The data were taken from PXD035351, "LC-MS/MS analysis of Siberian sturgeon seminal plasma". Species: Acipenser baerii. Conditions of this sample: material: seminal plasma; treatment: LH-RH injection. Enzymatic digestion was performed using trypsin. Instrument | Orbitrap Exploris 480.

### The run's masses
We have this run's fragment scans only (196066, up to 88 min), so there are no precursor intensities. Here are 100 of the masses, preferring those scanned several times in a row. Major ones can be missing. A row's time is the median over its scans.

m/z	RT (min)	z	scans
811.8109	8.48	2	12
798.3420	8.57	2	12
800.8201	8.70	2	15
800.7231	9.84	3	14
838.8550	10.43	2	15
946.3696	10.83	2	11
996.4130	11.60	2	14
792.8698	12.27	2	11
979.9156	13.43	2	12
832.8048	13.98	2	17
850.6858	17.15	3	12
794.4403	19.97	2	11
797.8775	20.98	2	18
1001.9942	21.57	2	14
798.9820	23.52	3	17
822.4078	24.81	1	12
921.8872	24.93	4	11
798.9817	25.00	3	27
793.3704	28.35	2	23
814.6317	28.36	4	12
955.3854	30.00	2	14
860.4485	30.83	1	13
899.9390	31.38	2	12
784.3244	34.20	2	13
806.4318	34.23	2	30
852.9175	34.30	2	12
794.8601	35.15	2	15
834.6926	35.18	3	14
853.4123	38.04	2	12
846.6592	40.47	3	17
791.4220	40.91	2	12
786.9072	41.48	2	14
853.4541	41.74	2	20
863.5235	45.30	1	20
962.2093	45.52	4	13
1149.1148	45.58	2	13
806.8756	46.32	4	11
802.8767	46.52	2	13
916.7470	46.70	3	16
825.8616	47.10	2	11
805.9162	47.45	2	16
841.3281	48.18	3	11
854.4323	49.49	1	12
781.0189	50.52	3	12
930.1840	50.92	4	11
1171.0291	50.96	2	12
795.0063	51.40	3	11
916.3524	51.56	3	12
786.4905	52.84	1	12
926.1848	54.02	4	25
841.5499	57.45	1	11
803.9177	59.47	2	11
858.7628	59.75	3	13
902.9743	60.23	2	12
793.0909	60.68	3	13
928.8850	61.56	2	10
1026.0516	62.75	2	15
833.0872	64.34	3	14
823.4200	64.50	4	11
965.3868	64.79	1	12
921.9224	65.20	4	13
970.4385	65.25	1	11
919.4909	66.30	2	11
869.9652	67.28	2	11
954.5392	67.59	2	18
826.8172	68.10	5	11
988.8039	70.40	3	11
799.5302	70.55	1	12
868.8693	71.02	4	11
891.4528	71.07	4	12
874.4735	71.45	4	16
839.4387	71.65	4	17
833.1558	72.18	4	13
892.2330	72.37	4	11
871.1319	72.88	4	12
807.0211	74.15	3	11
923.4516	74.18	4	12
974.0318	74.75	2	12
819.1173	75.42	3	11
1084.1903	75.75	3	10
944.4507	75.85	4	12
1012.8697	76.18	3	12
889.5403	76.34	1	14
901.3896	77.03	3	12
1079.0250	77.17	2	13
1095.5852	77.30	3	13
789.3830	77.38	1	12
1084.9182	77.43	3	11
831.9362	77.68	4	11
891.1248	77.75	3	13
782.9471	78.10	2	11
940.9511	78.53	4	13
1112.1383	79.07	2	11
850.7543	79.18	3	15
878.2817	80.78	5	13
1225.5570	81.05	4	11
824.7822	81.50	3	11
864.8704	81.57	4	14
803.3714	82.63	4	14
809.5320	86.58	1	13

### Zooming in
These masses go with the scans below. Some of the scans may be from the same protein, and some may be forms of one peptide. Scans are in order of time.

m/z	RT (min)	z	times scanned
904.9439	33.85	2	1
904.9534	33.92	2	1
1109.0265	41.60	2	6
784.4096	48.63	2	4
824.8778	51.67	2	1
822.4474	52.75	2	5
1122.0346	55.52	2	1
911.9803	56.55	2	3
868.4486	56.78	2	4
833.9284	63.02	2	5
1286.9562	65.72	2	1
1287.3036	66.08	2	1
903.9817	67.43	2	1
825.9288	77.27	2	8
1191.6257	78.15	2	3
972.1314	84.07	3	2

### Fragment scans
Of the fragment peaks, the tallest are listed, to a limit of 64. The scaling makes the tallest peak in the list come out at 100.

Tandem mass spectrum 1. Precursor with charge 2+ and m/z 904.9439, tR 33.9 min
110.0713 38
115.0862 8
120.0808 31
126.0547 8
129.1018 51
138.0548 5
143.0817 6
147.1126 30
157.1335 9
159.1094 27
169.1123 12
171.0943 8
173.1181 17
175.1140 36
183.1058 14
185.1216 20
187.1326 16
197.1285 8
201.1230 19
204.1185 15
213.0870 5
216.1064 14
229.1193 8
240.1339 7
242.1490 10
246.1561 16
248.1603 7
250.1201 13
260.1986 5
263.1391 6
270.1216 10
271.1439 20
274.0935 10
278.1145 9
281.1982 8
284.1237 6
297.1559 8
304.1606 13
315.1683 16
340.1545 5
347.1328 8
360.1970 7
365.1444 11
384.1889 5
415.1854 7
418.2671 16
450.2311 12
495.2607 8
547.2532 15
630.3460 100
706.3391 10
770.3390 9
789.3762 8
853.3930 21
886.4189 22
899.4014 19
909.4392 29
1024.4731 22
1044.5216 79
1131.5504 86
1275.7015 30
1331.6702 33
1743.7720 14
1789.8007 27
Peptide: LSNYSISPTTDPDGLTK (confidence 0.99)
Fragment ions:
110.0713 38 ?
115.0862 8 ?
120.0808 31 ?
126.0547 8 ?
129.1018 51 y1-H2O
138.0548 5 ?
143.0817 6 ?
147.1126 30 y1
157.1335 9 ?
159.1094 27 ?
169.1123 12 ?
171.0943 8 ?
173.1181 17 ?
175.1140 36 ?
183.1058 14 ?
185.1216 20 ?
187.1326 16 ?
197.1285 8 ?
201.1230 19 b2
204.1185 15 ?
213.0870 5 ?
216.1064 14 ?
229.1193 8 ?
240.1339 7 ?
242.1490 10 ?
246.1561 16 ?
248.1603 7 y2
250.1201 13 ?
260.1986 5 ?
263.1391 6 ?
270.1216 10 ?
271.1439 20 ?
274.0935 10 ?
278.1145 9 ?
281.1982 8 ?
284.1237 6 ?
297.1559 8 b3-H2O
304.1606 13 ?
315.1683 16 b3
340.1545 5 ?
347.1328 8 int(SNY-H2O)
360.1970 7 ?
365.1444 11 int(SNY)
384.1889 5 ?
415.1854 7 int(PTTD)
418.2671 16 y4
450.2311 12 ?
495.2607 8 ?
547.2532 15 b5-H2O
630.3460 100 y6
706.3391 10 ?
770.3390 9 ?
789.3762 8 ?
853.3930 21 ?
886.4189 22 ?
899.4014 19 ?
909.4392 29 ?
1024.4731 22 ?
1044.5216 79 y10
1131.5504 86 y11
1275.7015 30 ?
1331.6702 33 y13
1743.7720 14 ?
1789.8007 27 ?

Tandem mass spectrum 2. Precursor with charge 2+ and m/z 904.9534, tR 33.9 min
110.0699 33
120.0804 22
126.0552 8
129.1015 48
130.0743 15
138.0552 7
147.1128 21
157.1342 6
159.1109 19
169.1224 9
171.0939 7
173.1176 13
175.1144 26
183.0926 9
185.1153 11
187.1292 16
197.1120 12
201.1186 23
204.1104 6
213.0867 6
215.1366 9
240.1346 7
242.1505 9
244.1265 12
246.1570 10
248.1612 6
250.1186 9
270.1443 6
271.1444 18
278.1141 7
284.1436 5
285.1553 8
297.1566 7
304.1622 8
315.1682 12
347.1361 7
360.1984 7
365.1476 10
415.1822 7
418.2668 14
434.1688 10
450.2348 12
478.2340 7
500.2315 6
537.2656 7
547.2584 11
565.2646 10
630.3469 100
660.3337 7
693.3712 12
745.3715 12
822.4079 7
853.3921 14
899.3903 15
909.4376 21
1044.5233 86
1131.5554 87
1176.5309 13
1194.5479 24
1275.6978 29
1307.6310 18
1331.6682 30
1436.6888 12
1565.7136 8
Same precursor as scan 1 and at about the same time. Recurring here: that scan's b3, y1, y2, y4, y6, y10, y11 and y13.
Peptide: LSNYSISPTTDPDGLTK (confidence 0.99)
Fragment ions:
110.0699 33 ?
120.0804 22 ?
126.0552 8 ?
129.1015 48 y1-H2O
130.0743 15 ?
138.0552 7 ?
147.1128 21 y1
157.1342 6 ?
159.1109 19 ?
169.1224 9 ?
171.0939 7 ?
173.1176 13 ?
175.1144 26 ?
183.0926 9 ?
185.1153 11 ?
187.1292 16 ?
197.1120 12 ?
201.1186 23 ?
204.1104 6 ?
213.0867 6 ?
215.1366 9 ?
240.1346 7 ?
242.1505 9 ?
244.1265 12 ?
246.1570 10 ?
248.1612 6 y2
250.1186 9 ?
270.1443 6 ?
271.1444 18 ?
278.1141 7 ?
284.1436 5 ?
285.1553 8 ?
297.1566 7 b3-H2O
304.1622 8 ?
315.1682 12 b3
347.1361 7 int(SNY-H2O)
360.1984 7 ?
365.1476 10 int(SNY)
415.1822 7 int(PTTD)
418.2668 14 y4
434.1688 10 ?
450.2348 12 a4
478.2340 7 b4
500.2315 6 ?
537.2656 7 a5
547.2584 11 b5-H2O
565.2646 10 b5
630.3469 100 y6
660.3337 7 b6-H2O
693.3712 12 ?
745.3715 12 y7
822.4079 7 ?
853.3921 14 ?
899.3903 15 ?
909.4376 21 ?
1044.5233 86 y10
1131.5554 87 y11
1176.5309 13 ?
1194.5479 24 ?
1275.6978 29 ?
1307.6310 18 ?
1331.6682 30 y13
1436.6888 12 ?
1565.7136 8 ?

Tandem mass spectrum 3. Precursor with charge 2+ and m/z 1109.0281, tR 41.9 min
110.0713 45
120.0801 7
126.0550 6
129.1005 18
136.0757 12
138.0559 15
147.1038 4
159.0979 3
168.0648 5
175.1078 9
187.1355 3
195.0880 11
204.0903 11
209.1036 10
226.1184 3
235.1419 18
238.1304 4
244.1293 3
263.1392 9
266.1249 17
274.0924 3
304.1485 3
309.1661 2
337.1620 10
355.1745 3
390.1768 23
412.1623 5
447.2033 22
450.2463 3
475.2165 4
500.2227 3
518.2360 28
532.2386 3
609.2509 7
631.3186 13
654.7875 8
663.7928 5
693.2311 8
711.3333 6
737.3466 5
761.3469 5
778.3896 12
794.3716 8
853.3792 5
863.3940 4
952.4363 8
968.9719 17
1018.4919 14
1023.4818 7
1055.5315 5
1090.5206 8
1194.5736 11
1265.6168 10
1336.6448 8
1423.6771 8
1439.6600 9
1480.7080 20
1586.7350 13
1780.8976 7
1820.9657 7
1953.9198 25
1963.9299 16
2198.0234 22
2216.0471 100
Peptide: YVSSGDKGSAASESLFIAGHAY (confidence 0.99)
Fragment ions:
110.0713 45 immonium H
120.0801 7 immonium F
126.0550 6 ?
129.1005 18 ?
136.0757 12 immonium Y
138.0559 15 ?
147.1038 4 ?
159.0979 3 ?
168.0648 5 ?
175.1078 9 ?
187.1355 3 ?
195.0880 11 int(GH)
204.0903 11 ?
209.1036 10 int(HA)
226.1184 3 ?
235.1419 18 a2
238.1304 4 ?
244.1293 3 int(DK)
263.1392 9 b2
266.1249 17 int(AGH)
274.0924 3 ?
304.1485 3 ?
309.1661 2 ?
337.1620 10 int(AGHA)
355.1745 3 ?
390.1768 23 y3
412.1623 5 ?
447.2033 22 y4
450.2463 3 ?
475.2165 4 ?
500.2227 3 ?
518.2360 28 y5
532.2386 3 ?
609.2509 7 b6
631.3186 13 y6
654.7875 8 b14-H2O²⁺
663.7928 5 b14²⁺
693.2311 8 ?
711.3333 6 b15-H2O²⁺
737.3466 5 b7
761.3469 5 ?
778.3896 12 y7
794.3716 8 b8
853.3792 5 ?
863.3940 4 b9-H2O
952.4363 8 b10
968.9719 17 ?
1018.4919 14 b21²⁺
1023.4818 7 b11
1055.5315 5 ?
1090.5206 8 ?
1194.5736 11 y11
1265.6168 10 y12
1336.6448 8 y13
1423.6771 8 y14
1439.6600 9 b15
1480.7080 20 y15
1586.7350 13 b16
1780.8976 7 ?
1820.9657 7 ?
1953.9198 25 ?
1963.9299 16 ?
2198.0234 22 ?
2216.0471 100 ?

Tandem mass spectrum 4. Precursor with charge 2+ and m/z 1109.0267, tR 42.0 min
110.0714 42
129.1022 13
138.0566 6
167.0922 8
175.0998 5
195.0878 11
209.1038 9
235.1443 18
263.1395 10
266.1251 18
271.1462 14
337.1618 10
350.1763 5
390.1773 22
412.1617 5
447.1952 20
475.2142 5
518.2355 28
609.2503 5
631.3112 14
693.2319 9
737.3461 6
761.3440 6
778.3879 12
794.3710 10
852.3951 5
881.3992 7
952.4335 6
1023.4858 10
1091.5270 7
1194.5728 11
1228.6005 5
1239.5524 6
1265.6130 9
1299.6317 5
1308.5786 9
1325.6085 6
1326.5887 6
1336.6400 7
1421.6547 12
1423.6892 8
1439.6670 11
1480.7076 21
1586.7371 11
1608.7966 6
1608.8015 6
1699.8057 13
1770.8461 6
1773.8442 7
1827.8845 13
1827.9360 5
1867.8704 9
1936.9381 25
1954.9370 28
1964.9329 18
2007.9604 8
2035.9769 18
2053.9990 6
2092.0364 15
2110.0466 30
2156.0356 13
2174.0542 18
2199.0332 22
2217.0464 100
The same precursor as scan 3 and at about the same time. Recurring here: scan 3's y5, y6, y7, y11, y12, y13, y14 and y15.
Peptide: YVSSGDKGSAASESLFIAGHAY (confidence 0.99)
Fragment ions:
110.0714 42 immonium H
129.1022 13 ?
138.0566 6 ?
167.0922 8 int(GH-CO)
175.0998 5 ?
195.0878 11 int(GH)
209.1038 9 int(HA)
235.1443 18 a2
263.1395 10 b2
266.1251 18 int(AGH)
271.1462 14 ?
337.1618 10 int(AGHA)
350.1763 5 b3
390.1773 22 y3
412.1617 5 ?
447.1952 20 y4
475.2142 5 ?
518.2355 28 y5
609.2503 5 b6
631.3112 14 y6
693.2319 9 ?
737.3461 6 b7
761.3440 6 ?
778.3879 12 y7
794.3710 10 b8
852.3951 5 ?
881.3992 7 b9
952.4335 6 b10
1023.4858 10 b11
1091.5270 7 ?
1194.5728 11 y11
1228.6005 5 ?
1239.5524 6 b13
1265.6130 9 y12
1299.6317 5 ?
1308.5786 9 b14-H2O
1325.6085 6 ?
1326.5887 6 b14
1336.6400 7 y13
1421.6547 12 b15-H2O
1423.6892 8 y14
1439.6670 11 b15
1480.7076 21 y15
1586.7371 11 b16
1608.7966 6 ?
1608.8015 6 y16
1699.8057 13 b17
1770.8461 6 b18
1773.8442 7 ?
1827.8845 13 b19
1827.9360 5 ?
1867.8704 9 y19
1936.9381 25 y20-H2O
1954.9370 28 y20
1964.9329 18 b20
2007.9604 8 ?
2035.9769 18 b21
2053.9990 6 y21
2092.0364 15 ?
2110.0466 30 ?
2156.0356 13 ?
2174.0542 18 ?
2199.0332 22 ?
2217.0464 100 precursor

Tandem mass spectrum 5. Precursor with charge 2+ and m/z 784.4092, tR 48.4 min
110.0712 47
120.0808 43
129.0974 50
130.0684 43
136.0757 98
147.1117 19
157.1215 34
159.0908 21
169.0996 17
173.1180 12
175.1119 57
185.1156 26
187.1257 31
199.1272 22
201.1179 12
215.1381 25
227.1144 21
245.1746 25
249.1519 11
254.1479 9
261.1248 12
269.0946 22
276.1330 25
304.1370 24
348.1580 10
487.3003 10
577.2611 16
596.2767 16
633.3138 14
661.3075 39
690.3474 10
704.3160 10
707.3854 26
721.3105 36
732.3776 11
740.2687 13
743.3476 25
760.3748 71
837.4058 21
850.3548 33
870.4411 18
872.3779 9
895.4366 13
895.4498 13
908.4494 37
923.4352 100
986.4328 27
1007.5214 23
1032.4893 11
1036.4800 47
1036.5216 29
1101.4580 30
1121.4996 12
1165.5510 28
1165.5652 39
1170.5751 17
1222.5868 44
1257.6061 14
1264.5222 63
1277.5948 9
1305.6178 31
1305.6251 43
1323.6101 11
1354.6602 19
Peptide: ALSDHHVYLEGTLL (confidence 0.99)
Fragment ions:
110.0712 47 immonium H
120.0808 43 ?
129.0974 50 ?
130.0684 43 ?
136.0757 98 immonium Y
147.1117 19 ?
157.1215 34 ?
159.0908 21 ?
169.0996 17 ?
173.1180 12 ?
175.1119 57 ?
185.1156 26 ?
187.1257 31 ?
199.1272 22 ?
201.1179 12 ?
215.1381 25 ?
227.1144 21 ?
245.1746 25 ?
249.1519 11 ?
254.1479 9 b3-H2O
261.1248 12 ?
269.0946 22 ?
276.1330 25 ?
304.1370 24 ?
348.1580 10 ?
487.3003 10 ?
577.2611 16 ?
596.2767 16 ?
633.3138 14 a6
661.3075 39 b6
690.3474 10 ?
704.3160 10 ?
707.3854 26 ?
721.3105 36 ?
732.3776 11 a7
740.2687 13 ?
743.3476 25 ?
760.3748 71 b7
837.4058 21 ?
850.3548 33 ?
870.4411 18 ?
872.3779 9 ?
895.4366 13 ?
895.4498 13 ?
908.4494 37 ?
923.4352 100 b8
986.4328 27 ?
1007.5214 23 ?
1032.4893 11 ?
1036.4800 47 ?
1036.5216 29 b9
1101.4580 30 ?
1121.4996 12 ?
1165.5510 28 ?
1165.5652 39 b10
1170.5751 17 ?
1222.5868 44 b11
1257.6061 14 ?
1264.5222 63 ?
1277.5948 9 ?
1305.6178 31 ?
1305.6251 43 b12-H2O
1323.6101 11 ?
1354.6602 19 ?

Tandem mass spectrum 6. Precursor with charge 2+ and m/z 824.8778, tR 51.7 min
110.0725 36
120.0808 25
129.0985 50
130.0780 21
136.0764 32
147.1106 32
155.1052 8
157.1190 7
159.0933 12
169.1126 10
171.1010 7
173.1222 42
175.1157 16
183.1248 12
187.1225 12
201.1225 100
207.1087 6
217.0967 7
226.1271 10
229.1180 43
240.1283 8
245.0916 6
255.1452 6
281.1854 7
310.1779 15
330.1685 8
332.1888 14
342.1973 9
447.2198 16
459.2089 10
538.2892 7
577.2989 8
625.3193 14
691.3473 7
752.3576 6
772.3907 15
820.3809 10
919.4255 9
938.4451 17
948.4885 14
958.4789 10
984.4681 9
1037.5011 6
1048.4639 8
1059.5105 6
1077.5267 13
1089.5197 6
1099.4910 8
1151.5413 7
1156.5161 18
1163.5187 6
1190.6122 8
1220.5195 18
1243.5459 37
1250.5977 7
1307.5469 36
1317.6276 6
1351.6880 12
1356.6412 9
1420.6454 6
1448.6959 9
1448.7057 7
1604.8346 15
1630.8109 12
Peptide: DIISGDEM(ox)FSDIYK (confidence 0.99)
Fragment ions:
110.0725 36 ?
120.0808 25 immonium F
129.0985 50 ?
130.0780 21 ?
136.0764 32 immonium Y
147.1106 32 y1
155.1052 8 ?
157.1190 7 ?
159.0933 12 ?
169.1126 10 ?
171.1010 7 ?
173.1222 42 ?
175.1157 16 ?
183.1248 12 ?
187.1225 12 ?
201.1225 100 a2
207.1087 6 ?
217.0967 7 ?
226.1271 10 ?
229.1180 43 b2
240.1283 8 ?
245.0916 6 ?
255.1452 6 ?
281.1854 7 ?
310.1779 15 y2
330.1685 8 ?
332.1888 14 ?
342.1973 9 b3
447.2198 16 ?
459.2089 10 ?
538.2892 7 y4
577.2989 8 ?
625.3193 14 y5
691.3473 7 ?
752.3576 6 ?
772.3907 15 y6
820.3809 10 ?
919.4255 9 y7
938.4451 17 ?
948.4885 14 ?
958.4789 10 ?
984.4681 9 y8-CH4SO
1037.5011 6 ?
1048.4639 8 y8
1059.5105 6 ?
1077.5267 13 ?
1089.5197 6 ?
1099.4910 8 y9-CH4SO
1151.5413 7 ?
1156.5161 18 y10-CH4SO
1163.5187 6 ?
1190.6122 8 ?
1220.5195 18 y10
1243.5459 37 y11-CH4SO
1250.5977 7 ?
1307.5469 36 y11
1317.6276 6 ?
1351.6880 12 ?
1356.6412 9 y12-CH4SO
1420.6454 6 y12
1448.6959 9 ?
1448.7057 7 ?
1604.8346 15 ?
1630.8109 12 ?

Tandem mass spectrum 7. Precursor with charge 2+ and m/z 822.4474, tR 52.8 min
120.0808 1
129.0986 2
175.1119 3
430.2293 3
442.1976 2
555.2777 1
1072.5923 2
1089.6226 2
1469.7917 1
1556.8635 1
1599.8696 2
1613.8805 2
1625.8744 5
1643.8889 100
Peptide: SPQEIAMATVTALRR (confidence 0.90)
Fragment ions:
120.0808 1 ?
129.0986 2 ?
175.1119 3 ?
430.2293 3 ?
442.1976 2 b4
555.2777 1 b5
1072.5923 2 y10-NH3
1089.6226 2 y10
1469.7917 1 b14
1556.8635 1 y14
1599.8696 2 ?
1613.8805 2 ?
1625.8744 5 ?
1643.8889 100 precursor

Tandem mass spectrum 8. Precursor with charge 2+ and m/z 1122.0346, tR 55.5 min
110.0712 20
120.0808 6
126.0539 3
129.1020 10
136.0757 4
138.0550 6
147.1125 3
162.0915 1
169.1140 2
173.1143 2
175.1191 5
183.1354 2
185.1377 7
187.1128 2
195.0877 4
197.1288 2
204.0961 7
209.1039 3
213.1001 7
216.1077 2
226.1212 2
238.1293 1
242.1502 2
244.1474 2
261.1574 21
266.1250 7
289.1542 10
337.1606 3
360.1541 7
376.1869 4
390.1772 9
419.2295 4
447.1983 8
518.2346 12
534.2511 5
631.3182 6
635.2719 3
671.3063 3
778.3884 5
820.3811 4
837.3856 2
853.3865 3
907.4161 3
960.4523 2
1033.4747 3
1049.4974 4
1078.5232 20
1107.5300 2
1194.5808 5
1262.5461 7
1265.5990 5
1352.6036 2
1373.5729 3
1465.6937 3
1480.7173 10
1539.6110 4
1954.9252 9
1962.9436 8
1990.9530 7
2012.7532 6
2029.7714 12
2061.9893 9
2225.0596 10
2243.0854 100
Relative to scan 3, this peptide measures about 26.01 Da heavier. Recurring here: that scan's y3, y4, y5, y6, y7, y11, y12 and y15. Shifted by that mass: scan 3's b2 to 289.1542, b6 to 635.2719, b8 to 820.3811, b11 to 1049.4974, b15 to 1465.6937.
Peptide: (+26)-YVSSGDKGSAASESLFIAGHAY (confidence 0.90)
Fragment ions:
110.0712 20 immonium H
120.0808 6 immonium F
126.0539 3 ?
129.1020 10 ?
136.0757 4 immonium Y
138.0550 6 ?
147.1125 3 ?
162.0915 1 a1
169.1140 2 ?
173.1143 2 ?
175.1191 5 ?
183.1354 2 ?
185.1377 7 ?
187.1128 2 ?
195.0877 4 ?
197.1288 2 ?
204.0961 7 ?
209.1039 3 ?
213.1001 7 ?
216.1077 2 ?
226.1212 2 ?
238.1293 1 ?
242.1502 2 int(IAG)
244.1474 2 ?
261.1574 21 a2
266.1250 7 int(AGH)
289.1542 10 b2
337.1606 3 int(AGHA)
360.1541 7 ?
376.1869 4 b3
390.1772 9 y3
419.2295 4 ?
447.1983 8 y4
518.2346 12 y5
534.2511 5 ?
631.3182 6 y6
635.2719 3 b6
671.3063 3 ?
778.3884 5 y7
820.3811 4 b8
837.3856 2 ?
853.3865 3 ?
907.4161 3 b9
960.4523 2 b10-H2O
1033.4747 3 ?
1049.4974 4 b11
1078.5232 20 ?
1107.5300 2 y10
1194.5808 5 y11
1262.5461 7 ?
1265.5990 5 y12
1352.6036 2 b14
1373.5729 3 ?
1465.6937 3 b15
1480.7173 10 y15
1539.6110 4 ?
1954.9252 9 y20
1962.9436 8 ?
1990.9530 7 b20
2012.7532 6 ?
2029.7714 12 ?
2061.9893 9 b21
2225.0596 10 ?
2243.0854 100 ?

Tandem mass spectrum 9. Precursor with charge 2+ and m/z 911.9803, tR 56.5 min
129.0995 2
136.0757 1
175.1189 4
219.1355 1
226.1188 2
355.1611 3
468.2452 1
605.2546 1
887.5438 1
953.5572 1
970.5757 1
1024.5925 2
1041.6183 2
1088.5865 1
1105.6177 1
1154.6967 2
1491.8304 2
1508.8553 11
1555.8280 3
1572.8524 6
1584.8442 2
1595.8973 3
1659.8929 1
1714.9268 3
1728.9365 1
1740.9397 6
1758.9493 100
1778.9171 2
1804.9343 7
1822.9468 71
Peptide: YSPQEIAM(ox)ATVTALRR (confidence 0.90)
Fragment ions:
129.0995 2 ?
136.0757 1 immonium Y
175.1189 4 y1
219.1355 1 ?
226.1188 2 ?
355.1611 3 ?
468.2452 1 ?
605.2546 1 b5
887.5438 1 y8
953.5572 1 ?
970.5757 1 y9-CH4SO
1024.5925 2 ?
1041.6183 2 y10-CH4SO
1088.5865 1 y10-NH3
1105.6177 1 y10
1154.6967 2 y11-CH4SO
1491.8304 2 ?
1508.8553 11 y14-CH4SO
1555.8280 3 y14-NH3
1572.8524 6 y14
1584.8442 2 b15-CH4SO
1595.8973 3 y15-CH4SO
1659.8929 1 y15
1714.9268 3 ?
1728.9365 1 ?
1740.9397 6 ?
1758.9493 100 ?
1778.9171 2 ?
1804.9343 7 ?
1822.9468 71 precursor

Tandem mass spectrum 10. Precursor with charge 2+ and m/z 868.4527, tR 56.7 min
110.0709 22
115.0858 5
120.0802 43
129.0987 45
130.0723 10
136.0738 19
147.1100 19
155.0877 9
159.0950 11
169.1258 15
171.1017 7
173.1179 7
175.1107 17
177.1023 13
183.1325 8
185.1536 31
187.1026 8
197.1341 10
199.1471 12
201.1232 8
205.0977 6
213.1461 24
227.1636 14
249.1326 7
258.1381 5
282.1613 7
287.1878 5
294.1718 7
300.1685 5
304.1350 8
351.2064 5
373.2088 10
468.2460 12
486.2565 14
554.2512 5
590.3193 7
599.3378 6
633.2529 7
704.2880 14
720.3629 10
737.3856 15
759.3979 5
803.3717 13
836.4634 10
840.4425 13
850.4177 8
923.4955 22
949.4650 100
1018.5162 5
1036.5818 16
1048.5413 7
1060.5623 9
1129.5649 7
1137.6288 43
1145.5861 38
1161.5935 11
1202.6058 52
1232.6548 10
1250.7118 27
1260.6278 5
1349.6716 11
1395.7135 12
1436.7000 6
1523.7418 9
Peptide: VLSSFGPVPDFSGEAVK (confidence 0.99)
Fragment ions:
110.0709 22 ?
115.0858 5 ?
120.0802 43 immonium F
129.0987 45 ?
130.0723 10 ?
136.0738 19 ?
147.1100 19 y1
155.0877 9 ?
159.0950 11 ?
169.1258 15 ?
171.1017 7 ?
173.1179 7 ?
175.1107 17 ?
177.1023 13 ?
183.1325 8 ?
185.1536 31 ?
187.1026 8 ?
197.1341 10 ?
199.1471 12 ?
201.1232 8 ?
205.0977 6 ?
213.1461 24 ?
227.1636 14 ?
249.1326 7 ?
258.1381 5 ?
282.1613 7 ?
287.1878 5 ?
294.1718 7 ?
300.1685 5 ?
304.1350 8 ?
351.2064 5 int(GPVP)
373.2088 10 ?
468.2460 12 ?
486.2565 14 y5-NH3
554.2512 5 ?
590.3193 7 y6
599.3378 6 ?
633.2529 7 int(PDFSGE)
704.2880 14 ?
720.3629 10 y7-NH3
737.3856 15 y7
759.3979 5 ?
803.3717 13 ?
836.4634 10 ?
840.4425 13 ?
850.4177 8 ?
923.4955 22 ?
949.4650 100 y9
1018.5162 5 ?
1036.5818 16 ?
1048.5413 7 y10
1060.5623 9 ?
1129.5649 7 ?
1137.6288 43 ?
1145.5861 38 y11
1161.5935 11 ?
1202.6058 52 y12
1232.6548 10 ?
1250.7118 27 ?
1260.6278 5 ?
1349.6716 11 y13
1395.7135 12 ?
1436.7000 6 y14
1523.7418 9 y15

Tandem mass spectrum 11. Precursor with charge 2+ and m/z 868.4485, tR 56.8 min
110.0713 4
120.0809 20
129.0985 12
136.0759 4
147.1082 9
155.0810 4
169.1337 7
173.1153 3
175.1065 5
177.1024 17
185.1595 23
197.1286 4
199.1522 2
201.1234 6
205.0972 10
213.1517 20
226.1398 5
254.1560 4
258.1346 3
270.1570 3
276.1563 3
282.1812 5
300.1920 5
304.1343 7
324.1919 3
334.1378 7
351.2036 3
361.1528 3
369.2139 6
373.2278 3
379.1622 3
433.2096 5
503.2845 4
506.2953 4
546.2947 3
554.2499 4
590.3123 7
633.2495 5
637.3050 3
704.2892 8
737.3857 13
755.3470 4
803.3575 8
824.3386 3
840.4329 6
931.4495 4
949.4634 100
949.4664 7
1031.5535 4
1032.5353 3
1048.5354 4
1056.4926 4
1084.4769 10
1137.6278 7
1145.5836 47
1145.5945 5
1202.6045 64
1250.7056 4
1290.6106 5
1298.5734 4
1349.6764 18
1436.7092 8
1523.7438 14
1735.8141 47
Same precursor as scan 10 and at about the same time. The peaks in common include scan 10's y7, y9, y10, y11, y12, y13, y14 and y15.
Peptide: VLSSFGPVPDFSGEAVK (confidence 0.99)
Fragment ions:
110.0713 4 ?
120.0809 20 immonium F
129.0985 12 ?
136.0759 4 ?
147.1082 9 ?
155.0810 4 int(GP)
169.1337 7 int(PV-CO)
173.1153 3 ?
175.1065 5 ?
177.1024 17 int(FG-CO)
185.1595 23 ?
197.1286 4 int(PV)
199.1522 2 ?
201.1234 6 int(LS)
205.0972 10 int(FG)
213.1517 20 ?
226.1398 5 ?
254.1560 4 ?
258.1346 3 ?
270.1570 3 ?
276.1563 3 ?
282.1812 5 b3-H2O
300.1920 5 b3
304.1343 7 ?
324.1919 3 ?
334.1378 7 ?
351.2036 3 int(GPVP)
361.1528 3 ?
369.2139 6 b4-H2O
373.2278 3 ?
379.1622 3 int(SSFG)
433.2096 5 ?
503.2845 4 y5
506.2953 4 ?
546.2947 3 ?
554.2499 4 ?
590.3123 7 y6
633.2495 5 int(PDFSGE)
637.3050 3 ?
704.2892 8 ?
737.3857 13 y7
755.3470 4 ?
803.3575 8 ?
824.3386 3 ?
840.4329 6 ?
931.4495 4 y9-H2O
949.4634 100 y9
949.4664 7 ?
1031.5535 4 ?
1032.5353 3 ?
1048.5354 4 y10
1056.4926 4 ?
1084.4769 10 ?
1137.6278 7 ?
1145.5836 47 y11
1145.5945 5 ?
1202.6045 64 y12
1250.7056 4 ?
1290.6106 5 ?
1298.5734 4 ?
1349.6764 18 y13
1436.7092 8 y14
1523.7438 14 y15
1735.8141 47 ?

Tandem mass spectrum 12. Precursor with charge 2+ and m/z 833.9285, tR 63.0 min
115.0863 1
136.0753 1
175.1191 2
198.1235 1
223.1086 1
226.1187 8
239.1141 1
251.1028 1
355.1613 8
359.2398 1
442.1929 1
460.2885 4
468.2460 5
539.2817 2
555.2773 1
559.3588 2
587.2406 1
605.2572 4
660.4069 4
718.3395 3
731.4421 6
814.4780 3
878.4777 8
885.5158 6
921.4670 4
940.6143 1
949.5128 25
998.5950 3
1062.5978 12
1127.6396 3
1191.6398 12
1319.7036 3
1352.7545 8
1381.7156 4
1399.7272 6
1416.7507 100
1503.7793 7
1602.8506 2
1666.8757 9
Relative to scan 9, the neutral mass is about 156.10 Da lighter. Shared peaks include scan 9's b5 and y1. Shifted by that mass: scan 9's y8 to 731.4421 (y7 here), y10 to 949.5128 (y9 here), y14 to 1416.7507 (y13 here), y15 to 1503.7793 (y14 here).
Peptide: YSPQEIAM(ox)ATVTALR (confidence 0.99)
Fragment ions:
115.0863 1 ?
136.0753 1 immonium Y
175.1191 2 y1
198.1235 1 int(PQ-CO)
223.1086 1 a2
226.1187 8 int(PQ)
239.1141 1 ?
251.1028 1 b2
355.1613 8 int(PQE)
359.2398 1 y3
442.1929 1 int(SPQE)
460.2885 4 y4
468.2460 5 int(PQEI)
539.2817 2 int(PQEIA)
555.2773 1 ?
559.3588 2 y5
587.2406 1 b5-H2O
605.2572 4 b5
660.4069 4 y6
718.3395 3 b6
731.4421 6 y7
814.4780 3 y8-CH4SO
878.4777 8 y8
885.5158 6 y9-CH4SO
921.4670 4 ?
940.6143 1 ?
949.5128 25 y9
998.5950 3 y10-CH4SO
1062.5978 12 y10
1127.6396 3 y11-CH4SO
1191.6398 12 y11
1319.7036 3 y12
1352.7545 8 y13-CH4SO
1381.7156 4 ?
1399.7272 6 y13-NH3
1416.7507 100 y13
1503.7793 7 y14
1602.8506 2 ?
1666.8757 9 ?

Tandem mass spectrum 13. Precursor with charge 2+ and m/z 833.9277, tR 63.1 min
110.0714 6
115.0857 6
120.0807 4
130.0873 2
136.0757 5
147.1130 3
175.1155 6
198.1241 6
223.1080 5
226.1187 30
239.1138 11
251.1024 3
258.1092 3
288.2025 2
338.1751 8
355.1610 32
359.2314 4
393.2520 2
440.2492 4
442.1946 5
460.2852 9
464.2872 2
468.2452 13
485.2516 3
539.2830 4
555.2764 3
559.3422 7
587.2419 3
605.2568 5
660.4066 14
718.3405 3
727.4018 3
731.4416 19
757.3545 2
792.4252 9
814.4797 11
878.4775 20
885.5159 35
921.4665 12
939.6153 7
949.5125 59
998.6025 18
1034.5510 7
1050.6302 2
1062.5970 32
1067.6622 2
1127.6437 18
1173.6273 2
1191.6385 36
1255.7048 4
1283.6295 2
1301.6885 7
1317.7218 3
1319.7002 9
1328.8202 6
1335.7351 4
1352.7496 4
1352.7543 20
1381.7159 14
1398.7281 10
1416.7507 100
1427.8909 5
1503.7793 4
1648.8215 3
Same precursor as scan 12 and at about the same time. Shared peaks include scan 12's y7, y8, y9, y10, y11, y12, y13 and y14.
Peptide: YSPQEIAM(ox)ATVTALR (confidence 0.99)
Fragment ions:
110.0714 6 ?
115.0857 6 ?
120.0807 4 ?
130.0873 2 ?
136.0757 5 immonium Y
147.1130 3 ?
175.1155 6 ?
198.1241 6 int(PQ-CO)
223.1080 5 a2
226.1187 30 int(PQ)
239.1138 11 ?
251.1024 3 b2
258.1092 3 int(QE)
288.2025 2 y2
338.1751 8 ?
355.1610 32 int(PQE)
359.2314 4 ?
393.2520 2 ?
440.2492 4 ?
442.1946 5 int(SPQE)
460.2852 9 y4
464.2872 2 ?
468.2452 13 int(PQEI)
485.2516 3 ?
539.2830 4 int(PQEIA)
555.2764 3 ?
559.3422 7 ?
587.2419 3 b5-H2O
605.2568 5 b5
660.4066 14 y6
718.3405 3 b6
727.4018 3 ?
731.4416 19 y7
757.3545 2 ?
792.4252 9 ?
814.4797 11 y8-CH4SO
878.4775 20 y8
885.5159 35 y9-CH4SO
921.4665 12 ?
939.6153 7 ?
949.5125 59 y9
998.6025 18 y10-CH4SO
1034.5510 7 ?
1050.6302 2 ?
1062.5970 32 y10
1067.6622 2 ?
1127.6437 18 y11-CH4SO
1173.6273 2 y11-H2O
1191.6385 36 y11
1255.7048 4 y12-CH4SO
1283.6295 2 ?
1301.6885 7 y12-H2O
1317.7218 3 ?
1319.7002 9 y12
1328.8202 6 ?
1335.7351 4 ?
1352.7496 4 ?
1352.7543 20 y13-CH4SO
1381.7159 14 ?
1398.7281 10 y13-H2O
1416.7507 100 y13
1427.8909 5 ?
1503.7793 4 y14
1648.8215 3 ?

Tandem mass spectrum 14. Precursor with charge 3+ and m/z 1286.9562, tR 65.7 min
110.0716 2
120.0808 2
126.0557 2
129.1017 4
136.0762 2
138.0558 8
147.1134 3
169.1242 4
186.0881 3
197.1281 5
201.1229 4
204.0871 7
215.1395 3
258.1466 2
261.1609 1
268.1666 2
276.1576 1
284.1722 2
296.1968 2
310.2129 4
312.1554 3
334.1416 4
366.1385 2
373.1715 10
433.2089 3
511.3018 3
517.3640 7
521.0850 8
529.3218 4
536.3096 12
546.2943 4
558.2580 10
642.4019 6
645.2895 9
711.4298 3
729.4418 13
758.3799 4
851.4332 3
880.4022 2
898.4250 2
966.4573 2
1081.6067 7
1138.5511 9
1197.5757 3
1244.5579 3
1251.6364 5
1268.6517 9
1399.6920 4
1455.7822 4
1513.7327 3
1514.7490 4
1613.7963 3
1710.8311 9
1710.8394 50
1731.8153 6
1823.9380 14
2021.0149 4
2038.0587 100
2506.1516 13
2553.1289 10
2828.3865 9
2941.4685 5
Peptide: TVGDIDDSLIGGNASAELQEEGTDTSTVSGVDIVLNHK selected as M+2 (confidence 0.55)
Fragment ions:
110.0716 2 immonium H
120.0808 2 ?
126.0557 2 ?
129.1017 4 y1-H2O
136.0762 2 ?
138.0558 8 ?
147.1134 3 y1
169.1242 4 ?
186.0881 3 ?
197.1281 5 ?
201.1229 4 b2
204.0871 7 ?
215.1395 3 ?
258.1466 2 b3
261.1609 1 ?
268.1666 2 ?
276.1576 1 ?
284.1722 2 y2
296.1968 2 ?
310.2129 4 ?
312.1554 3 ?
334.1416 4 ?
366.1385 2 ?
373.1715 10 b4
433.2089 3 ?
511.3018 3 y4
517.3640 7 ?
521.0850 8 ?
529.3218 4 ?
536.3096 12 ?
546.2943 4 ?
558.2580 10 ?
642.4019 6 ?
645.2895 9 ?
711.4298 3 ?
729.4418 13 ?
758.3799 4 ?
851.4332 3 ?
880.4022 2 ?
898.4250 2 b9-H2O
966.4573 2 ?
1081.6067 7 y10
1138.5511 9 ?
1197.5757 3 ?
1244.5579 3 ?
1251.6364 5 ?
1268.6517 9 ?
1399.6920 4 ?
1455.7822 4 ?
1513.7327 3 ?
1514.7490 4 ?
1613.7963 3 ?
1710.8311 9 b18-H2O
1710.8394 50 ?
1731.8153 6 ?
1823.9380 14 ?
2021.0149 4 ?
2038.0587 100 ?
2506.1516 13 ?
2553.1289 10 ?
2828.3865 9 y28
2941.4685 5 y29

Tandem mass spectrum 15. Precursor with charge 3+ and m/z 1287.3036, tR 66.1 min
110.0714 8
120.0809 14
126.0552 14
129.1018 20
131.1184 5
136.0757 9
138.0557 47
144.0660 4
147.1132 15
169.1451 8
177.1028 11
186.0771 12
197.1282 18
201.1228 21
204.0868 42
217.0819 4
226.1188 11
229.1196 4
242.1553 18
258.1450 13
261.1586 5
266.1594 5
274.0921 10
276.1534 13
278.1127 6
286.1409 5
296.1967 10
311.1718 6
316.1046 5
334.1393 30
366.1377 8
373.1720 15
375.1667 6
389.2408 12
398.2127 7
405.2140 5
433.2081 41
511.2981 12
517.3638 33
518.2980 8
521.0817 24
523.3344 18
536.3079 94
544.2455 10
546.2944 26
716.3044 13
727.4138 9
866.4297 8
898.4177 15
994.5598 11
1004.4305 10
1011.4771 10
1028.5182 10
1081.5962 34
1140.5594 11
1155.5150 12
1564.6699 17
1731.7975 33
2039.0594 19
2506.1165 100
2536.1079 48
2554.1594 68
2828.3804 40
Peptide: TVGDIDDSLIGGNASAELQEEGTDTSTVSGVDIVLNHK selected as M+3 (confidence 0.85)
Fragment ions:
110.0714 8 immonium H
120.0809 14 ?
126.0552 14 ?
129.1018 20 y1-H2O
131.1184 5 ?
136.0757 9 ?
138.0557 47 ?
144.0660 4 ?
147.1132 15 y1
169.1451 8 ?
177.1028 11 ?
186.0771 12 ?
197.1282 18 ?
201.1228 21 b2
204.0868 42 ?
217.0819 4 ?
226.1188 11 ?
229.1196 4 ?
242.1553 18 ?
258.1450 13 b3
261.1586 5 ?
266.1594 5 y2-H2O
274.0921 10 ?
276.1534 13 ?
278.1127 6 ?
286.1409 5 ?
296.1967 10 ?
311.1718 6 ?
316.1046 5 ?
334.1393 30 ?
366.1377 8 ?
373.1720 15 b4
375.1667 6 ?
389.2408 12 ?
398.2127 7 y3
405.2140 5 ?
433.2081 41 ?
511.2981 12 y4
517.3638 33 ?
518.2980 8 ?
521.0817 24 ?
523.3344 18 ?
536.3079 94 ?
544.2455 10 ?
546.2944 26 ?
716.3044 13 b7
727.4138 9 ?
866.4297 8 ?
898.4177 15 b9-H2O
994.5598 11 y9
1004.4305 10 ?
1011.4771 10 ?
1028.5182 10 ?
1081.5962 34 y10
1140.5594 11 ?
1155.5150 12 ?
1564.6699 17 ?
1731.7975 33 ?
2039.0594 19 ?
2506.1165 100 ?
2536.1079 48 ?
2554.1594 68 ?
2828.3804 40 y28

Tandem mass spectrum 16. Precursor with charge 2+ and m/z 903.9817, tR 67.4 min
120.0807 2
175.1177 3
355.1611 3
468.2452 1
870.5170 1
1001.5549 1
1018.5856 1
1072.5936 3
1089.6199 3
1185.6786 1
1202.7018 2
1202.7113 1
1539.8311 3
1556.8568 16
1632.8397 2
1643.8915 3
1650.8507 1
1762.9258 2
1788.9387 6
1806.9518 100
Against scan 9, this peptide measures about 16.00 Da lighter. Shared peaks include that scan's y1. Moved by the same mass: scan 9's y10 to 1089.6199, y14 to 1556.8568, y15 to 1643.8915.
Peptide: YSPQEIAMATVTALRR (confidence 0.90)
Fragment ions:
120.0807 2 ?
175.1177 3 y1
355.1611 3 int(PQE)
468.2452 1 int(PQEI)
870.5170 1 y8-NH3
1001.5549 1 y9-NH3
1018.5856 1 y9
1072.5936 3 y10-NH3
1089.6199 3 y10
1185.6786 1 y11-NH3
1202.7018 2 y11
1202.7113 1 ?
1539.8311 3 y14-NH3
1556.8568 16 y14
1632.8397 2 b15
1643.8915 3 y15
1650.8507 1 ?
1762.9258 2 ?
1788.9387 6 ?
1806.9518 100 precursor

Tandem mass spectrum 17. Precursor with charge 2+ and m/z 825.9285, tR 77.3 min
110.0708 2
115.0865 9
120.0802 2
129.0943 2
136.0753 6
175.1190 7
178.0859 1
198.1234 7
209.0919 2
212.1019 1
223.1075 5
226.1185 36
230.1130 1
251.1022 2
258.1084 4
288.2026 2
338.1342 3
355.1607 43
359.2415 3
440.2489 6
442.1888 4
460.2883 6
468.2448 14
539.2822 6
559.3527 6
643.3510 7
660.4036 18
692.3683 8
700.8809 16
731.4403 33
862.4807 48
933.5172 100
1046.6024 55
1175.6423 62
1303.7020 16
Compared with scan 13, the neutral mass is about 16.00 Da lighter. The peaks in common include scan 13's b2, y2, y4, y6 and y7. Moved by the same mass: that scan's y8 to 862.4807, y9 to 933.5172, y10 to 1046.6024, y11 to 1175.6423, y12 to 1303.7020.
Peptide: YSPQEIAMATVTALR (confidence 0.99)
Fragment ions:
110.0708 2 ?
115.0865 9 ?
120.0802 2 ?
129.0943 2 ?
136.0753 6 immonium Y
175.1190 7 y1
178.0859 1 ?
198.1234 7 int(PQ-CO)
209.0919 2 ?
212.1019 1 ?
223.1075 5 a2
226.1185 36 int(PQ)
230.1130 1 int(QE-CO)
251.1022 2 b2
258.1084 4 int(QE)
288.2026 2 y2
338.1342 3 ?
355.1607 43 int(PQE)
359.2415 3 y3
440.2489 6 ?
442.1888 4 ?
460.2883 6 y4
468.2448 14 int(PQEI)
539.2822 6 int(PQEIA)
559.3527 6 y5
643.3510 7 y12-H2O²⁺
660.4036 18 y6
692.3683 8 y13-NH3²⁺
700.8809 16 y13²⁺
731.4403 33 y7
862.4807 48 y8
933.5172 100 y9
1046.6024 55 y10
1175.6423 62 y11
1303.7020 16 y12

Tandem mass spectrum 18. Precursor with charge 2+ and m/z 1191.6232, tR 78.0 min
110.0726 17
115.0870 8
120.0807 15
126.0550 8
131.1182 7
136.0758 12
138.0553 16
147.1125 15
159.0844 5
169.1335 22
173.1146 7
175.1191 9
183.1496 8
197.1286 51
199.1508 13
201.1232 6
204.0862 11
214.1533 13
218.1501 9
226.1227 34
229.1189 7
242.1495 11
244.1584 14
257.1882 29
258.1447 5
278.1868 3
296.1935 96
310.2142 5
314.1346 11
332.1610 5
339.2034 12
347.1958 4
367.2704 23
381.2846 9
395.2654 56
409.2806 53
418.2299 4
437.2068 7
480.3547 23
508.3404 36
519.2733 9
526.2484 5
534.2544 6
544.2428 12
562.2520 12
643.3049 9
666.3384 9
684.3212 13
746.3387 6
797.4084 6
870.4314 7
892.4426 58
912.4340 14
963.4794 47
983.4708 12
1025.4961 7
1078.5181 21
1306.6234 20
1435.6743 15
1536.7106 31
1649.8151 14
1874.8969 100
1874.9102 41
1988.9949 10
Peptide: VPVVLPQLTEDLDAPEFTAEAK (confidence 0.99)
Fragment ions:
110.0726 17 ?
115.0870 8 ?
120.0807 15 immonium F
126.0550 8 ?
131.1182 7 ?
136.0758 12 ?
138.0553 16 ?
147.1125 15 y1
159.0844 5 ?
169.1335 22 a2
173.1146 7 ?
175.1191 9 ?
183.1496 8 ?
197.1286 51 b2
199.1508 13 ?
201.1232 6 y2-NH3
204.0862 11 ?
214.1533 13 int(QL-CO)
218.1501 9 y2
226.1227 34 ?
229.1189 7 int(DL)
242.1495 11 int(QL)
244.1584 14 ?
257.1882 29 ?
258.1447 5 ?
278.1868 3 b3-H2O
296.1935 96 b3
310.2142 5 int(VLP)
314.1346 11 ?
332.1610 5 ?
339.2034 12 int(LPQ)
347.1958 4 y3
367.2704 23 a4
381.2846 9 ?
395.2654 56 b4
409.2806 53 int(PVVL)
418.2299 4 y4
437.2068 7 ?
480.3547 23 a5
508.3404 36 b5
519.2733 9 y5
526.2484 5 ?
534.2544 6 ?
544.2428 12 ?
562.2520 12 ?
643.3049 9 ?
666.3384 9 y6
684.3212 13 int(PQLTED)
746.3387 6 ?
797.4084 6 ?
870.4314 7 ?
892.4426 58 y8
912.4340 14 ?
963.4794 47 y9
983.4708 12 ?
1025.4961 7 ?
1078.5181 21 y10
1306.6234 20 y12
1435.6743 15 y13
1536.7106 31 y14
1649.8151 14 y15
1874.8969 100 y17
1874.9102 41 ?
1988.9949 10 ?

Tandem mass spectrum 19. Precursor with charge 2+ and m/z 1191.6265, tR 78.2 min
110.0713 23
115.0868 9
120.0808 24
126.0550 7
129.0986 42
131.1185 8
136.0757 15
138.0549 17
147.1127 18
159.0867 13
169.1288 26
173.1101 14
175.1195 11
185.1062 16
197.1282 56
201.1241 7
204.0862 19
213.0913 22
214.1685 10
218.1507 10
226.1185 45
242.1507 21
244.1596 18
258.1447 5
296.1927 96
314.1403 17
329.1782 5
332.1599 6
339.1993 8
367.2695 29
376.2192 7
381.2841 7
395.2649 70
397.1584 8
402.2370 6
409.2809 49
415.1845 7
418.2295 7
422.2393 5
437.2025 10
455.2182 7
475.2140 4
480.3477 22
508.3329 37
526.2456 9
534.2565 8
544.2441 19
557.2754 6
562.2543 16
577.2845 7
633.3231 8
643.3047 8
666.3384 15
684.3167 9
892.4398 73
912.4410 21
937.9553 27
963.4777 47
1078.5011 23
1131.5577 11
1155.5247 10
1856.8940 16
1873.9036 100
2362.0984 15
Same precursor as scan 18 and at about the same time. The peaks in common include that scan's b4, y1, y2, y4, y6, y8, y9 and y10.
Peptide: VPVVLPQLTEDLDAPEFTAEAK (confidence 0.99)
Fragment ions:
110.0713 23 ?
115.0868 9 ?
120.0808 24 immonium F
126.0550 7 ?
129.0986 42 ?
131.1185 8 ?
136.0757 15 ?
138.0549 17 ?
147.1127 18 y1
159.0867 13 ?
169.1288 26 ?
173.1101 14 ?
175.1195 11 ?
185.1062 16 ?
197.1282 56 b2
201.1241 7 y2-NH3
204.0862 19 ?
213.0913 22 ?
214.1685 10 ?
218.1507 10 y2
226.1185 45 ?
242.1507 21 ?
244.1596 18 ?
258.1447 5 ?
296.1927 96 b3
314.1403 17 ?
329.1782 5 y3-H2O
332.1599 6 ?
339.1993 8 int(LPQ)
367.2695 29 a4
376.2192 7 ?
381.2841 7 ?
395.2649 70 b4
397.1584 8 ?
402.2370 6 ?
409.2809 49 int(PVVL)
415.1845 7 int(DLDA)
418.2295 7 y4
422.2393 5 ?
437.2025 10 ?
455.2182 7 ?
475.2140 4 ?
480.3477 22 ?
508.3329 37 ?
526.2456 9 ?
534.2565 8 ?
544.2441 19 ?
557.2754 6 ?
562.2543 16 ?
577.2845 7 ?
633.3231 8 ?
643.3047 8 ?
666.3384 15 y6
684.3167 9 int(PQLTED)
892.4398 73 y8
912.4410 21 ?
937.9553 27 y17²⁺
963.4777 47 y9
1078.5011 23 y10
1131.5577 11 ?
1155.5247 10 ?
1856.8940 16 y17-H2O
1873.9036 100 ?
2362.0984 15 ?

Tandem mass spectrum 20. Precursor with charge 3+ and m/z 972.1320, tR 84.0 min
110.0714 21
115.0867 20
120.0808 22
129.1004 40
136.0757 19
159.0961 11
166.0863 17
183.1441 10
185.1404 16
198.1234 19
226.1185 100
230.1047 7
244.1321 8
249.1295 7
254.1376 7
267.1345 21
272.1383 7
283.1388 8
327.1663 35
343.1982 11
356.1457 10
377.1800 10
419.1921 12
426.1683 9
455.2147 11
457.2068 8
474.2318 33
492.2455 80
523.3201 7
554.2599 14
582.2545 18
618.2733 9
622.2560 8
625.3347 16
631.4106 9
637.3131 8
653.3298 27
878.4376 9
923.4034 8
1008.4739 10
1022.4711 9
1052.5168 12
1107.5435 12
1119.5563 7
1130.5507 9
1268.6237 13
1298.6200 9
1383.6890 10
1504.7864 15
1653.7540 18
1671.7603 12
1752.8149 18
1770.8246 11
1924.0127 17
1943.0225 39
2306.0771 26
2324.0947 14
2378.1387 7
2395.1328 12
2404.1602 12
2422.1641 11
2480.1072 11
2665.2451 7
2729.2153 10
Peptide: YNVQFLGSVEVPYHQGN(deam)GILC(mmts)AAMQK selected as M+1 (confidence 0.20); else KKNDVTEDQGQYEDPQYIISTSAER (confidence 0.10); else YNVQFLGSVEVPYHQGNGILC(mmts)AAMQK selected as M+2 (confidence 0.05)
Fragment ions (top candidate):
110.0714 21 immonium H
115.0867 20 ?
120.0808 22 immonium F
129.1004 40 ?
136.0757 19 immonium Y
159.0961 11 ?
166.0863 17 ?
183.1441 10 ?
185.1404 16 ?
198.1234 19 ?
226.1185 100 ?
230.1047 7 ?
244.1321 8 ?
249.1295 7 ?
254.1376 7 ?
267.1345 21 ?
272.1383 7 ?
283.1388 8 ?
327.1663 35 ?
343.1982 11 ?
356.1457 10 ?
377.1800 10 b3
419.1921 12 ?
426.1683 9 ?
455.2147 11 ?
457.2068 8 ?
474.2318 33 ?
492.2455 80 ?
523.3201 7 ?
554.2599 14 ?
582.2545 18 ?
618.2733 9 ?
622.2560 8 ?
625.3347 16 ?
631.4106 9 ?
637.3131 8 ?
653.3298 27 ?
878.4376 9 ?
923.4034 8 ?
1008.4739 10 ?
1022.4711 9 ?
1052.5168 12 b19²⁺
1107.5435 12 ?
1119.5563 7 b10-H2O
1130.5507 9 ?
1268.6237 13 ?
1298.6200 9 ?
1383.6890 10 ?
1504.7864 15 ?
1653.7540 18 ?
1671.7603 12 ?
1752.8149 18 ?
1770.8246 11 ?
1924.0127 17 ?
1943.0225 39 ?
2306.0771 26 ?
2324.0947 14 ?
2378.1387 7 ?
2395.1328 12 ?
2404.1602 12 ?
2422.1641 11 ?
2480.1072 11 ?
2665.2451 7 ?
2729.2153 10 ?

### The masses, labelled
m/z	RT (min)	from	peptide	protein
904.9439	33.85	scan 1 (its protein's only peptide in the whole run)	LSNYSISPTTDPDGLTK	C-Jun-amino-terminal kinase-interacting protein 2 (A0A444V7J5) (rests on one peptide)
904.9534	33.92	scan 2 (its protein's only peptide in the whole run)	LSNYSISPTTDPDGLTK	C-Jun-amino-terminal kinase-interacting protein 2 (A0A444V7J5) (rests on one peptide)
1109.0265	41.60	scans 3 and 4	YVSSGDKGSAASESLFIAGHAY	Fructose-bisphosphate aldolase (Q76BD9)
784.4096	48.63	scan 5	ALSDHHVYLEGTLL	Fructose-bisphosphate aldolase (Q76BD9)
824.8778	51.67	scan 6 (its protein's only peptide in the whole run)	DIISGDEM(ox)FSDIYK	Translationally-controlled tumor protein-like (A0A662YX81) (rests on one peptide)
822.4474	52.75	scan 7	SPQEIAMATVTALRR	Fructose-bisphosphate aldolase (Q76BD9)
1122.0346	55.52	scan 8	(+26)-YVSSGDKGSAASESLFIAGHAY	Fructose-bisphosphate aldolase (Q76BD9)
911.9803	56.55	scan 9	YSPQEIAM(ox)ATVTALRR	Fructose-bisphosphate aldolase (Q76BD9)
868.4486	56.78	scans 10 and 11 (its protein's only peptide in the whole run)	VLSSFGPVPDFSGEAVK	L-gulonate 3-dehydrogenase (A0A662YUV9) (rests on one peptide)
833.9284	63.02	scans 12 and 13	YSPQEIAM(ox)ATVTALR	Fructose-bisphosphate aldolase (Q76BD9)
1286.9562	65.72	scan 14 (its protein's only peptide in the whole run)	TVGDIDDSLIGGNASAELQEEGTDTSTVSGVDIVLNHK selected as M+2 (uncertain)	Translationally-controlled tumor protein-like (A0A662YX81), if the peptide is right (rests on one peptide)
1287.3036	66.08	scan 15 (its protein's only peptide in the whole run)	TVGDIDDSLIGGNASAELQEEGTDTSTVSGVDIVLNHK selected as M+3	Translationally-controlled tumor protein-like (A0A662YX81) (rests on one peptide)
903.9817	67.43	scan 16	YSPQEIAMATVTALRR	Fructose-bisphosphate aldolase (Q76BD9)
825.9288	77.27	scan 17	YSPQEIAMATVTALR	Fructose-bisphosphate aldolase (Q76BD9)
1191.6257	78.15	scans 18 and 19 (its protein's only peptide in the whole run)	VPVVLPQLTEDLDAPEFTAEAK	Serine protease 23 (A0A444TY55) (rests on one peptide)
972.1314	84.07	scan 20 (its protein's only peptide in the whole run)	YNVQFLGSVEVPYHQGN(deam)GILC(mmts)AAMQK selected as M+1 (only a guess)	C-Jun-amino-terminal kinase-interacting protein 2 (A0A444V7J5), if the peptide is right (rests on one peptide)

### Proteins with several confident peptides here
- Scans 3, 4, 5, 7, 8, 9, 12, 13, 16 and 17: 5 peptides of Fructose-bisphosphate aldolase (Q76BD9, Acipenser baerii). These scans cover residues 183-196, 211-226 and 310-331 of its 331 residues.
- Scans 6 and 15: 2 peptides of Translationally-controlled tumor protein-like (EOD39_7600, A0A662YX81, Acipenser ruthenus). These scans cover residues 6-19 and 39-76 of its 173 residues. Scan 14 may belong here too.